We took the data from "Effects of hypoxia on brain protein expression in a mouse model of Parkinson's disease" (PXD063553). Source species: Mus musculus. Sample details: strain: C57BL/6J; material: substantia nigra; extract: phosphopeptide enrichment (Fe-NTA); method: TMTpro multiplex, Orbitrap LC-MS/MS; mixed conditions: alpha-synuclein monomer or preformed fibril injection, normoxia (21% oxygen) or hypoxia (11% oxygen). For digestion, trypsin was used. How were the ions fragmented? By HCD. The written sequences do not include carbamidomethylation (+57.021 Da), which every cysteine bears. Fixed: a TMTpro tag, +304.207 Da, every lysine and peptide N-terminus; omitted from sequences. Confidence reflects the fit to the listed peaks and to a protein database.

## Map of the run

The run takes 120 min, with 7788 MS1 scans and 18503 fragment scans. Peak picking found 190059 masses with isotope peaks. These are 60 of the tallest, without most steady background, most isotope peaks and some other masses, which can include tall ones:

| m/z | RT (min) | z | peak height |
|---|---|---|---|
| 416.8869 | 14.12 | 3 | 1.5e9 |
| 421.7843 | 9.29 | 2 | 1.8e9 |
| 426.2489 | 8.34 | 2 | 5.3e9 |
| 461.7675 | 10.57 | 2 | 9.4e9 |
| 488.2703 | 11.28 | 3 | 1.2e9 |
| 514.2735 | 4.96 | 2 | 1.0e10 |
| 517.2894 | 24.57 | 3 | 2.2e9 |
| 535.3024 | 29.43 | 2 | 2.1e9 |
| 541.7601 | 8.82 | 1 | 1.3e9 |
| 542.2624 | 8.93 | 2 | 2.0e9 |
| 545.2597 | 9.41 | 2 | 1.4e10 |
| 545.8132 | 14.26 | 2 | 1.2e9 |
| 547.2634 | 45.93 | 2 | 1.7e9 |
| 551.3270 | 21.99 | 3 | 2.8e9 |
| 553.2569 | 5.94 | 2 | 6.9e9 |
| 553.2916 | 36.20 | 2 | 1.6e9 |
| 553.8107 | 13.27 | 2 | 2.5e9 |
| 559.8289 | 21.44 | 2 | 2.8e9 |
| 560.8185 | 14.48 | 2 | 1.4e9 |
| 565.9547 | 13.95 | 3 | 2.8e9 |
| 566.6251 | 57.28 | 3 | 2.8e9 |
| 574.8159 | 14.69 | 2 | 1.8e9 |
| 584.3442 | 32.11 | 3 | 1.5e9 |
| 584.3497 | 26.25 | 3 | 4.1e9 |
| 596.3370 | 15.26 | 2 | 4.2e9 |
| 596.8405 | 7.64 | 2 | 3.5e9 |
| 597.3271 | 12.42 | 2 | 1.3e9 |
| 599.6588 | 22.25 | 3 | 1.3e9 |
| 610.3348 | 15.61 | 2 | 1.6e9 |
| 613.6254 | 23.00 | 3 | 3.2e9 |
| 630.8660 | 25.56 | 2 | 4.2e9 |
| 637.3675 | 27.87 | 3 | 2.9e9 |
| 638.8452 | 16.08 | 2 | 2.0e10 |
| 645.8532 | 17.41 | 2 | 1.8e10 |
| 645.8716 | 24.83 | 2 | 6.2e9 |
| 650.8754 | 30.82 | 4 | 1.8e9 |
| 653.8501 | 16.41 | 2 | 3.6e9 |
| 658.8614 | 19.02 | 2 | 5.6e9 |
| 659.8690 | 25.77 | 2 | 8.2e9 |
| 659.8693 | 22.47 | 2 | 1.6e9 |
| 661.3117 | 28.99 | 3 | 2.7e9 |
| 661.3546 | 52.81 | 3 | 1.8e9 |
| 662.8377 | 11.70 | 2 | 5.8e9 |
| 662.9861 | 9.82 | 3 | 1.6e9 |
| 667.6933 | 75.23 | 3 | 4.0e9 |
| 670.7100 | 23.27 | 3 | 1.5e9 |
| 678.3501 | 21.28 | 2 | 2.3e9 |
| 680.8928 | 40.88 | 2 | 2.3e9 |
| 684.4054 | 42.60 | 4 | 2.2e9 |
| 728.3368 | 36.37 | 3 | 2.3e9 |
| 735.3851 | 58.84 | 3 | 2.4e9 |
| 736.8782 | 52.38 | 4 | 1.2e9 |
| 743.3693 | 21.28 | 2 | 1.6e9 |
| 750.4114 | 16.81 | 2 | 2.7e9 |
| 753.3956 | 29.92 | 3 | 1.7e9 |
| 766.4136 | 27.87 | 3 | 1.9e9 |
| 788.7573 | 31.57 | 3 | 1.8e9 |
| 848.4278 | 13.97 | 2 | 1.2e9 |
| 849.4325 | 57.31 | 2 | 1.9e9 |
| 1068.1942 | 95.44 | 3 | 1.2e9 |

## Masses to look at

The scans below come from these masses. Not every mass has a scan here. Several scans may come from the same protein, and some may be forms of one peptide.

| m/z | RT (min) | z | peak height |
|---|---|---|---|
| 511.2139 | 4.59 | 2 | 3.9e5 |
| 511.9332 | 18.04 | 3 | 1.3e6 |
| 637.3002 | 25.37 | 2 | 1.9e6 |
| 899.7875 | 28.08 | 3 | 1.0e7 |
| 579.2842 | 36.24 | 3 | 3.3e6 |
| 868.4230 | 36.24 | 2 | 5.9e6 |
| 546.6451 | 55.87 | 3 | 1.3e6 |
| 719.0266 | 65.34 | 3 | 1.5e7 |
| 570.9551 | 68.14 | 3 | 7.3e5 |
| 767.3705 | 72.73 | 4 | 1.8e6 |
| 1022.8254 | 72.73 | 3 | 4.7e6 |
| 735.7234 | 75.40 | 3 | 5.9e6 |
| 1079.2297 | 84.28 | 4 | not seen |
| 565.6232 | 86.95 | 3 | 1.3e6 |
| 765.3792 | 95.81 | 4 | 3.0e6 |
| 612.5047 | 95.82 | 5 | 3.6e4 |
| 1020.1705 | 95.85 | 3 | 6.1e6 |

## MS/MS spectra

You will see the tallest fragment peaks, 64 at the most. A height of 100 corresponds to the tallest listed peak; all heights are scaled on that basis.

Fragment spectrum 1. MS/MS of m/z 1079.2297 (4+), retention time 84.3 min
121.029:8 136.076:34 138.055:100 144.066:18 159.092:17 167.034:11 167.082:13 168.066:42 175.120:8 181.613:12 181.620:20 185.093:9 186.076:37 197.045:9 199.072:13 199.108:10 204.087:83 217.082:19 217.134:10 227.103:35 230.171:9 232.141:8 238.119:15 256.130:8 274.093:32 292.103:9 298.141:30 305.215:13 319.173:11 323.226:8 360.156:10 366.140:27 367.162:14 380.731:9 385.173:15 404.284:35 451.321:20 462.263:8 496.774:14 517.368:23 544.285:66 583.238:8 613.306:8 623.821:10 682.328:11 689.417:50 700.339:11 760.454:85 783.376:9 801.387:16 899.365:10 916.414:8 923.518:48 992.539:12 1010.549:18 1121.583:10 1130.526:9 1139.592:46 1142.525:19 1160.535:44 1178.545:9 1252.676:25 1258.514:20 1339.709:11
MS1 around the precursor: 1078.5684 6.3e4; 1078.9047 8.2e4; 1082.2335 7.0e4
What each peak is:
y1 +R: 175.120
y2 +G: 232.141
y3 +S: 319.173
y5 +PQ: 544.285
y8 +TSS[Phospho]: 899.365
y11 +PFD: 1258.514
b1 +V: 404.284
b2 +L: 517.368
b4 +GD: 689.417
b5 +A: 760.454
b6 +Y: 923.518
b7 +S: 1010.549
b8 +E: 1139.592
b9 +L: 1252.676
b10 +S: 1339.709
y6-H3PO4: 613.306
y7-H3PO4: 700.339
y8-H3PO4: 801.387
y9-H3PO4: 916.414
y11-H3PO4: 1160.535
b7-H2O: 992.539
b8-H2O: 1121.583
internal PS-H2O: 167.082
internal PS: 185.093
internal SE-H2O: 199.072
internal EP-CO: 199.108
internal SE: 217.082
internal EP: 227.103
internal PSA-H2O: 238.119
internal PSA: 256.130
internal APE: 298.141
internal PFD: 360.156
internal EPSA: 385.173
immonium Y: 136.076
immonium W: 159.092
whole tag: 305.215
Assignment: VLGDAYSELSENSESWEPSAPEASSEPFDTSS[Phospho]PQSGR (highly likely, 95%)

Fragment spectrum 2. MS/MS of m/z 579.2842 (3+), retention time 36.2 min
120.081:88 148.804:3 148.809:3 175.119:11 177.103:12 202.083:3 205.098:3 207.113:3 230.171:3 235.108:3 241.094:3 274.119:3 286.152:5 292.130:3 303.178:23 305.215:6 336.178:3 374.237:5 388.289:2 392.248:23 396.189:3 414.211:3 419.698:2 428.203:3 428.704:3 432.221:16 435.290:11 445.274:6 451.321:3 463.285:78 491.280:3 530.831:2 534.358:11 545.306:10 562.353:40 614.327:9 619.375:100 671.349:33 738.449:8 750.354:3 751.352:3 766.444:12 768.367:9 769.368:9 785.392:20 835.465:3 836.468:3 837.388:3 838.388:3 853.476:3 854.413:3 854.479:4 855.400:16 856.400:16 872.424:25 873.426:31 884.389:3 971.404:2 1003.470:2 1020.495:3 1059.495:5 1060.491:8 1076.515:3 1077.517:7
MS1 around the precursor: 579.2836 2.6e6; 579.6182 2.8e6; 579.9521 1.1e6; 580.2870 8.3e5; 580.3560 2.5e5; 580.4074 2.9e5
What each peak is:
y1 +R: 175.119
y2 +Q: 303.178
y3 +E: 432.221
y4 +L: 545.306
b1 +S: 392.248
b2 +A: 463.285
b3 +V: 562.353
b4 +G: 619.375
b5 +F: 766.444
b6 +S: 853.476
y2-NH3: 286.152
y3-H2O: 414.211
y5-H3PO4: 614.327
y6-H3PO4: 671.349
y6-H3PO4++: 336.178
y7-H3PO4: 785.392
y8-H3PO4: 872.424
y10-H3PO4: 1076.515
b2-H2O: 445.274
b6-H2O: 835.465
a2: 435.290
a3: 534.358
a5: 738.449
internal GF-CO: 177.103
internal SN: 202.083
internal GF: 205.098
internal FS-CO: 207.113
internal FS: 235.108
internal GFS-H2O: 274.119
internal GFS: 292.130
immonium F: 120.081
whole tag: 305.215
b6 iso1: 854.479
Assignment: SAVGFSNGS[Phospho]LEQR (almost certain, 99%)

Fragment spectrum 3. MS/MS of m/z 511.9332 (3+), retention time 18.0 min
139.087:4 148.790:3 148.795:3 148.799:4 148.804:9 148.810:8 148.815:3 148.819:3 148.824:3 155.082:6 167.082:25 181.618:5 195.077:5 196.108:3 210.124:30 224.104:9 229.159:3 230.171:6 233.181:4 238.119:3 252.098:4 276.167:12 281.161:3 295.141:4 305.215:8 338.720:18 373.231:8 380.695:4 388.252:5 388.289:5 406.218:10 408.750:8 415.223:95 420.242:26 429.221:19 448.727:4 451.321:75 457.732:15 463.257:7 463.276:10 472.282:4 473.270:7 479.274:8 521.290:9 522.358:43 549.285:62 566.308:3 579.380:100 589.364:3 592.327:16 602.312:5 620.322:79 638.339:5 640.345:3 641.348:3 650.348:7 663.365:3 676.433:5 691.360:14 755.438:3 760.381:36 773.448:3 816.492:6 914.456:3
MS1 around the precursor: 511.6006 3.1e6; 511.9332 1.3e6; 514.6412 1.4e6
What each peak is:
y1 +K: 451.321
y2 +A: 522.358
y3 +G: 579.380
y4 +P: 676.433
y4++: 338.720
b1 +D: 420.242
b2 +E: 549.285
b3 +A: 620.322
b4 +A: 691.360
y5-H3PO4++: 373.231
y6-H3PO4: 816.492
y6-H3PO4++: 408.750
b3-H2O: 602.312
b5-H3PO4: 760.381
a2: 521.290
a3: 592.327
a4: 663.365
p-H3PO4+++: 479.274
internal PG: 155.082
whole tag: 305.215
Assignment: DEAAS[Phospho]PGAK (almost certain, 99%)

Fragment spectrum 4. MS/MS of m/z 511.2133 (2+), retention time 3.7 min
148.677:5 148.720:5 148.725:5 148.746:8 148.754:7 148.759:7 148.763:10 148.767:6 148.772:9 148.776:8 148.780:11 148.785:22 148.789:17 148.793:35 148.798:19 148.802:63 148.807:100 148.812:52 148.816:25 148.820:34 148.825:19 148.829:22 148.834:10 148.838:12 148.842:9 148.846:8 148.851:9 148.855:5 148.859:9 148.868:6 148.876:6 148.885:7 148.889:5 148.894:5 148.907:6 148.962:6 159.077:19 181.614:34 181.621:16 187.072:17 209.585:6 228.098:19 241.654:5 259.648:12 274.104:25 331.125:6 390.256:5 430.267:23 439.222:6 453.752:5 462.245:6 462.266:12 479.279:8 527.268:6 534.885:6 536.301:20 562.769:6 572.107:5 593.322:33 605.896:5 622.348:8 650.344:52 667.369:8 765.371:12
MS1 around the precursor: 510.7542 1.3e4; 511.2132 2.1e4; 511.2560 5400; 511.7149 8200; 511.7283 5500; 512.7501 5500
What each peak is:
b2 +SS: 479.279
b3 +G: 536.301
b4 +G: 593.322
b5 +G: 650.344
b6 +D: 765.371
y2-H3PO4: 159.077
y3-H3PO4: 274.104
y4-H3PO4: 331.125
a5: 622.348
Assignment: SSGGGDS[Phospho]A (almost certain, 99%)

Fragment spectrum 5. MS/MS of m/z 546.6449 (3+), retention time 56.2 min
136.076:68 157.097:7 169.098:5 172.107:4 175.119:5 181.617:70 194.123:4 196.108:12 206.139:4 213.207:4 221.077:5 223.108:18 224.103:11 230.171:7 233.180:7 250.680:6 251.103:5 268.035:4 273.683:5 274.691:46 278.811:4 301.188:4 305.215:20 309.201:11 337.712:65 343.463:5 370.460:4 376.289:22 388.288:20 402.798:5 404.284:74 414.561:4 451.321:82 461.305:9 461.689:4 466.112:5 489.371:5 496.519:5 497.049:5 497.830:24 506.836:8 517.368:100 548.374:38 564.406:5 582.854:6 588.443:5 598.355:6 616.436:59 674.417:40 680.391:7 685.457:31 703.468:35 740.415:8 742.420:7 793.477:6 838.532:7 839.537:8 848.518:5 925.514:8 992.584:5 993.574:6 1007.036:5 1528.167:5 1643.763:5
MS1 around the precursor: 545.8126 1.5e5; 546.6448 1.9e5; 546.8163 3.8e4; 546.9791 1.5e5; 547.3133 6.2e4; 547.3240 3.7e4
What each peak is:
y1 +K: 451.321
y2 +P: 548.374
y2++: 274.691
b1 +V: 404.284
b2 +L: 517.368
b3 +V: 616.436
b4 +S: 703.468
y3-H3PO4++: 309.201
y4-H3PO4: 674.417
y4-H3PO4++: 337.712
b4-H2O: 685.457
b5-H2O: 848.518
b7-H3PO4: 992.584
a1: 376.289
a2: 489.371
a3: 588.443
internal SY-CO: 223.108
internal SY: 251.103
immonium Y: 136.076
whole tag: 305.215
Assignment: VLVSYGS[Phospho]PK (almost certain, 99%)

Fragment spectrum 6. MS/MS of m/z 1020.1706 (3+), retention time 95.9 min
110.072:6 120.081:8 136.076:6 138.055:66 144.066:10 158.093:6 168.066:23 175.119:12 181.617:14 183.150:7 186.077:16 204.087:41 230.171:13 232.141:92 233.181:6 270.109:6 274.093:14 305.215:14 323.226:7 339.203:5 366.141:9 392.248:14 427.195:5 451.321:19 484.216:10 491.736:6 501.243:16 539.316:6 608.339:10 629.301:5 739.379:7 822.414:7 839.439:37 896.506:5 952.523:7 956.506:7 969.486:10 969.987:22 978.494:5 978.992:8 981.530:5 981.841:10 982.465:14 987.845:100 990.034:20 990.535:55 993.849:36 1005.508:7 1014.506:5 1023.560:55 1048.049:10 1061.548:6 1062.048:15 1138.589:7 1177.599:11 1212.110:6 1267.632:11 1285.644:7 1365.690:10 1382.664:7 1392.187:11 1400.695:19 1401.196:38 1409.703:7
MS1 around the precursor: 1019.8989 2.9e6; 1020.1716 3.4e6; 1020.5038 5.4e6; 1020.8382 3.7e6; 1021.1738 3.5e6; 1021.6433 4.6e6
What each peak is:
y1 +R: 175.119
y2 +G: 232.141
y5 +GPD: 501.243
y6 +Q: 629.301
y8 +PL: 839.439
y9 +L: 952.523
y10 +A: 1023.560
y11 +D: 1138.589
y12 +E: 1267.632
y13 +D: 1382.664
y18++: 990.034
b1 +S: 392.248
b2 +F: 539.316
y1-NH3: 158.093
y4-NH3: 427.195
y5-NH3: 484.216
y8-NH3: 822.414
y18-NH3++: 981.530
b3-H3PO4: 608.339
b4-H3PO4: 739.379
b6-H3PO4: 982.465
b14-H3PO4++: 969.486
b16-H3PO4++: 1061.548
internal GPD: 270.109
internal PLQ: 339.203
immonium F: 120.081
whole tag: 305.215
b14-H3PO4++ iso1: 969.987
Assignment: SFS[Phospho]MQDLTLIRDEDALPLQGPDGR (almost certain, 98%)

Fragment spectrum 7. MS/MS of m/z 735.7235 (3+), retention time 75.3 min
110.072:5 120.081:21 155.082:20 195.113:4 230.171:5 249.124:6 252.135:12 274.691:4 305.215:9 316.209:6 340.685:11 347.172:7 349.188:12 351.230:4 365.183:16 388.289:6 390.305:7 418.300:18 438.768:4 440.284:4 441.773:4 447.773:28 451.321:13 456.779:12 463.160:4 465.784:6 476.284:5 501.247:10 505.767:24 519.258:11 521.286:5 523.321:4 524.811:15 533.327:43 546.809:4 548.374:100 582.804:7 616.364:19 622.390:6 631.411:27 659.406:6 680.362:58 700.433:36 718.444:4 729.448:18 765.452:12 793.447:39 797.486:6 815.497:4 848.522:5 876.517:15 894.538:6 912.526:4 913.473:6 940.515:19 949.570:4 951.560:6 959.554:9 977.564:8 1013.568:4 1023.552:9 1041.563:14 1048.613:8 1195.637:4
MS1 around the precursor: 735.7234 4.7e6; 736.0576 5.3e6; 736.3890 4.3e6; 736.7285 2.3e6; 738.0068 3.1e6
What each peak is:
y1 +K: 451.321
y2 +P: 548.374
y2++: 274.691
y5 +PST[Phospho]: 913.473
y6++ +P: 505.767
y8++ +PG: 582.804
b1 +I: 418.300
b2 +D: 533.327
b3 +M[Oxidation]: 680.362
b4 +I: 793.447
b5 +F: 940.515
b6 +T: 1041.563
b8 +PG: 1195.637
y3-H3PO4: 631.411
y3-H3PO4++: 316.209
y4-H3PO4: 718.444
y5-H3PO4: 815.497
y6-H3PO4++: 456.779
b3-CH4SO: 616.364
b4-CH4SO: 729.448
b5-CH4SO: 876.517
b6-CH4SO: 977.564
b6-H2O: 1023.552
a1: 390.305
a4: 765.452
a5: 912.526
a6: 1013.568
internal PG: 155.082
internal PP: 195.113
internal FT: 249.124
internal PGP: 252.135
internal PGPP: 349.188
internal PPST[Phospho]: 463.160
immonium F: 120.081
whole tag: 305.215
Assignment: IDM[Oxidation]IFTPGPPST[Phospho]PK (almost certain, 98%)

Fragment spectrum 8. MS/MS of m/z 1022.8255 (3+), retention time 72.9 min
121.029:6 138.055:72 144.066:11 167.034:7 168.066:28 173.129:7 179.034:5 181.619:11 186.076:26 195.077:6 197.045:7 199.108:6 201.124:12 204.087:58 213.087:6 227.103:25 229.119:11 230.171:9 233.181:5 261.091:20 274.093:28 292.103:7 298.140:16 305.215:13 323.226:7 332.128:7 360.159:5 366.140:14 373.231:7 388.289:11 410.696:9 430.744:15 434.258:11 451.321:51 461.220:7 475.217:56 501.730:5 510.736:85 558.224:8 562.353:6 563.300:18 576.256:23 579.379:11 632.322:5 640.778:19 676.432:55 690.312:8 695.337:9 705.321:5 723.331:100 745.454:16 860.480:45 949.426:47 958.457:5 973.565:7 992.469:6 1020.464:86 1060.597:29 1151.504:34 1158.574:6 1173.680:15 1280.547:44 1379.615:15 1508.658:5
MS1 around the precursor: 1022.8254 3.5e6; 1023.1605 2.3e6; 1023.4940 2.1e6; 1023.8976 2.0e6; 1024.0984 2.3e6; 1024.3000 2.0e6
What each peak is:
y1 +K: 451.321
y2 +Q: 579.379
y3 +P: 676.432
y5 +DS[Phospho]: 958.457
y7 +SI: 1158.574
b1 +E: 434.258
b2 +E: 563.300
b3 +C: 723.331
b5 +PE: 949.426
b6 +A: 1020.464
b7 +M: 1151.504
b8 +E: 1280.547
b9 +V: 1379.615
b10 +E: 1508.658
y2-NH3: 562.353
y4-H3PO4: 745.454
y4-H3PO4++: 373.231
y5-H3PO4: 860.480
y5-H3PO4++: 430.744
y6-H3PO4: 973.565
y7-H3PO4: 1060.597
y8-H3PO4: 1173.680
b3-H2O: 705.321
a3: 695.337
a6: 992.469
internal IS-CO: 173.129
internal PE-CO: 199.108
internal IS: 201.124
internal PE: 227.103
internal EV: 229.119
internal ME: 261.091
internal PEA: 298.140
internal EAM: 332.128
internal MEV: 360.159
internal PEAME: 558.224
whole tag: 305.215
Assignment: EECPEAMEVETSVISIDS[Phospho]PQK (almost certain, 99%)

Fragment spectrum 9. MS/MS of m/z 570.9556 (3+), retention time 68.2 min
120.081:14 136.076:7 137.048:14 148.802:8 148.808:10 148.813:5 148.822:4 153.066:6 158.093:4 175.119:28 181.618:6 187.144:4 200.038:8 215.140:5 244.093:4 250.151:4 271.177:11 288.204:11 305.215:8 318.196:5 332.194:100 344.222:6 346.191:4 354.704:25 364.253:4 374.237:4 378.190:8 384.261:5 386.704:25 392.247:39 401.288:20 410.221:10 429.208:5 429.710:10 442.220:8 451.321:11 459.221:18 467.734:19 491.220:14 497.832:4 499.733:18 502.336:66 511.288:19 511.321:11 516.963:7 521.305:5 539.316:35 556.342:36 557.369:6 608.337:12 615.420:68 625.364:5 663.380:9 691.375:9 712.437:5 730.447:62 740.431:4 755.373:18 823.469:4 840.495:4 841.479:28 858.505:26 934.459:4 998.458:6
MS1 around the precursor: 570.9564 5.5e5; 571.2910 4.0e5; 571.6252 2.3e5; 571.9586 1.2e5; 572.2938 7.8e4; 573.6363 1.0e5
Relative to scan 6, the neutral mass is about 1347.64 Da lighter. Shared peaks include scan 6's b1, b2 and y1.
What each peak is:
y1 +R: 175.119
y2 +I: 288.204
y3 +L: 401.288
y4 +T: 502.336
y5 +L: 615.420
y6 +D: 730.447
y7 +Q: 858.505
b1 +S: 392.247
b2 +F: 539.316
y1-NH3: 158.093
y2-NH3: 271.177
y3-NH3: 384.261
y6-H2O: 712.437
y7-H2O: 840.495
y7-NH3: 841.479
b2-H2O: 521.305
b3-H3PO4: 608.337
b4-H3PO4: 755.373
b6-H3PO4: 998.458
a1: 364.253
a2: 511.321
internal LT-CO: 187.144
internal LT: 215.140
internal QD: 244.093
immonium F: 120.081
whole tag: 305.215
Assignment: SFS[Phospho]M[Oxidation]QDLTLIR (almost certain, 99%)

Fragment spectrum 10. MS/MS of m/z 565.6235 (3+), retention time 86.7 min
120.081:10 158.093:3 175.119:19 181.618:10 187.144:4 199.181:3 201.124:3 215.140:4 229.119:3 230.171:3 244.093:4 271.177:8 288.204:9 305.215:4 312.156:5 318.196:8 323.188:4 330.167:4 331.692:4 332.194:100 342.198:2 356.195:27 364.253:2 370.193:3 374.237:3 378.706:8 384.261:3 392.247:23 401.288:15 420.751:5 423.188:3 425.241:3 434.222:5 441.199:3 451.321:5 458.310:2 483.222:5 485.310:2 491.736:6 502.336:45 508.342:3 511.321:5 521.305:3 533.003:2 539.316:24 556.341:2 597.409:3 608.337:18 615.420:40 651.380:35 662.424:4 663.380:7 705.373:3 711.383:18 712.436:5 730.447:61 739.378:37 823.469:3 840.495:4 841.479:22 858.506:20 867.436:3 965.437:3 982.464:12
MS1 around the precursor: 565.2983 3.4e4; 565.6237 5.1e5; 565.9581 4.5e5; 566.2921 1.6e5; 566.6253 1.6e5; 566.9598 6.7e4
Compared with scan 9, the neutral mass is about 16.00 Da lighter. The peaks in common include that scan's b2, y1, y2, y3, y4, y5, y6 and y7.
What each peak is:
y1 +R: 175.119
y2 +I: 288.204
y3 +L: 401.288
y4 +T: 502.336
y5 +L: 615.420
y6 +D: 730.447
y7 +Q: 858.506
b1 +S: 392.247
b2 +F: 539.316
y1-NH3: 158.093
y2-NH3: 271.177
y3-NH3: 384.261
y4-NH3: 485.310
y5-H2O: 597.409
y6-H2O: 712.436
y7-H2O: 840.495
y7-NH3: 841.479
y7-H2O++: 420.751
b2-H2O: 521.305
b3-H3PO4: 608.337
b4-H3PO4: 739.378
b5-H3PO4: 867.436
b6-H3PO4: 982.464
a1: 364.253
a2: 511.321
internal LT-CO: 187.144
internal DL-CO: 201.124
internal LT: 215.140
internal DL: 229.119
internal QD: 244.093
internal DLT-H2O: 312.156
internal DLT: 330.167
immonium F: 120.081
whole tag: 305.215
Assignment: SFS[Phospho]MQDLTLIR (almost certain, 99%)

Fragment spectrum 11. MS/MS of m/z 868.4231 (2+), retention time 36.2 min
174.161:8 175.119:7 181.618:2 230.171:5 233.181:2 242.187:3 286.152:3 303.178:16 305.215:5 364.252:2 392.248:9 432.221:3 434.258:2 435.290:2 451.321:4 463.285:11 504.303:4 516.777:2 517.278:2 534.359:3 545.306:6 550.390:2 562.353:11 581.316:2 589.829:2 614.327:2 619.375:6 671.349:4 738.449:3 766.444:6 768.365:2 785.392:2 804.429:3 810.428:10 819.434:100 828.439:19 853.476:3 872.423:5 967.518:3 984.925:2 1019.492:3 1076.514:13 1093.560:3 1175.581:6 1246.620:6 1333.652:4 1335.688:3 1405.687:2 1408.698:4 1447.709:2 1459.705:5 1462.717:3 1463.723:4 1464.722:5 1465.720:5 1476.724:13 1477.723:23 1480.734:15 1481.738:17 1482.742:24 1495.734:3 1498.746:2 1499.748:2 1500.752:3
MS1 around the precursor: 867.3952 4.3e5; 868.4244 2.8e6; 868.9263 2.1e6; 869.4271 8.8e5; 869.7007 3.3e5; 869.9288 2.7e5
Same neutral mass as scan 2, at another charge and at about the same time. Shared peaks include scan 2's b3, b4, b5, b6, y1, y2, y3 and y4.
What each peak is:
y1 +R: 175.119
y2 +Q: 303.178
y3 +E: 432.221
y4 +L: 545.306
b1 +S: 392.248
b2 +A: 463.285
b3 +V: 562.353
b4 +G: 619.375
b5 +F: 766.444
b6 +S: 853.476
b7 +N: 967.518
y2-NH3: 286.152
y5-H3PO4: 614.327
y6-H3PO4: 671.349
y7-H3PO4: 785.392
y8-H3PO4: 872.423
y9-H3PO4: 1019.492
y10-H3PO4: 1076.514
y11-H3PO4: 1175.581
y12-H3PO4: 1246.620
b9-H3PO4: 1093.560
b11-H3PO4: 1335.688
a1: 364.252
a2: 435.290
a3: 534.359
a5: 738.449
p-H3PO4++: 819.434
whole tag: 305.215
Assignment: SAVGFSNGS[Phospho]LEQR (almost certain, 99%)

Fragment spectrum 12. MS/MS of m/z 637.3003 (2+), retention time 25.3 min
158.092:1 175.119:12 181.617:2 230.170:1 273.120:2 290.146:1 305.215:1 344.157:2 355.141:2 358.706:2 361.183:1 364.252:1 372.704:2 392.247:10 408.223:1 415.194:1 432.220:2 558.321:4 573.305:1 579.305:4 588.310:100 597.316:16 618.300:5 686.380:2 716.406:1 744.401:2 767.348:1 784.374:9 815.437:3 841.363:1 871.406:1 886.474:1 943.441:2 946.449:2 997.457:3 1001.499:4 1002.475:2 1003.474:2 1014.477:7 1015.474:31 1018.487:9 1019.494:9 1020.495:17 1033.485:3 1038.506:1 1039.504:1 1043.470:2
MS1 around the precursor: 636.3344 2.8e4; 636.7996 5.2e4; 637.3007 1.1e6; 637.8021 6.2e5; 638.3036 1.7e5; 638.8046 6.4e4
What each peak is:
y1 +R: 175.119
y2 +D: 290.146
y3 +A: 361.183
y4 +A: 432.220
y5 +W: 618.300
b1 +S: 392.247
y1-NH3: 158.092
y2-NH3: 273.120
y3-NH3: 344.157
y4-NH3: 415.194
y7-H3PO4: 784.374
b3-H3PO4: 558.321
b4-H3PO4: 744.401
b5-H3PO4: 815.437
b6-H3PO4: 886.474
b7-H3PO4: 1001.499
a1: 364.252
p-H3PO4++: 588.310
whole tag: 305.215
Assignment: SPS[Phospho]WAADR (highly likely, 95%)

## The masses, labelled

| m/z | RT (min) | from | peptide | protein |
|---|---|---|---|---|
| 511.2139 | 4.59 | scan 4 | SSGGGDS[Phospho]A | Reep2 |
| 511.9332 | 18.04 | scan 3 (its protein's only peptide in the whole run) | DEAAS[Phospho]PGAK | Tcf20 (rests on one peptide) |
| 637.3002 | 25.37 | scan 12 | SPS[Phospho]WAADR | Cacna1i |
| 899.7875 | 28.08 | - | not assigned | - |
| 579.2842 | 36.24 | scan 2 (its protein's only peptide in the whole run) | SAVGFSNGS[Phospho]LEQR | Gprc5b (rests on one peptide) |
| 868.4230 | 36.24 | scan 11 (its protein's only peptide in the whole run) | SAVGFSNGS[Phospho]LEQR | Gprc5b (rests on one peptide) |
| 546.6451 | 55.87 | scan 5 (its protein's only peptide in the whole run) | VLVSYGS[Phospho]PK | Akap11 (rests on one peptide) |
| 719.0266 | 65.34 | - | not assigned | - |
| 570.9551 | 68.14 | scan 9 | SFS[Phospho]M[Oxidation]QDLTLIR | Reep2 |
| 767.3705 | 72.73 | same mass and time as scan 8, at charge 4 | EECPEAMEVETSVISIDS[Phospho]PQK | Tp53bp1 |
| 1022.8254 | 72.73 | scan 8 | EECPEAMEVETSVISIDS[Phospho]PQK | Tp53bp1 |
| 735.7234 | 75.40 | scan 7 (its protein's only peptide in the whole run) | IDM[Oxidation]IFTPGPPST[Phospho]PK | Kcnq3 (rests on one peptide) |
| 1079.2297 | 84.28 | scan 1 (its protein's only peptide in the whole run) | VLGDAYSELSENSESWEPSAPEASSEPFDTSS[Phospho]PQSGR | Zhx3 (rests on one peptide) |
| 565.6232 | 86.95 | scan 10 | SFS[Phospho]MQDLTLIR | Reep2 |
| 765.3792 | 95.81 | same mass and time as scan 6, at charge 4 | SFS[Phospho]MQDLTLIRDEDALPLQGPDGR | Reep2 |
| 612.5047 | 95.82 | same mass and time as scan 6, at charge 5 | SFS[Phospho]MQDLTLIRDEDALPLQGPDGR | Reep2 |
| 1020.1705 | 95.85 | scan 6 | SFS[Phospho]MQDLTLIRDEDALPLQGPDGR | Reep2 |

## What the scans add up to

- Scans 4, 6, 9 and 10: 3 peptides of Receptor expression-enhancing protein 2 (Reep2, Q8VCD6). These scans cover residues 150-173 and 247-254 of its 254 residues.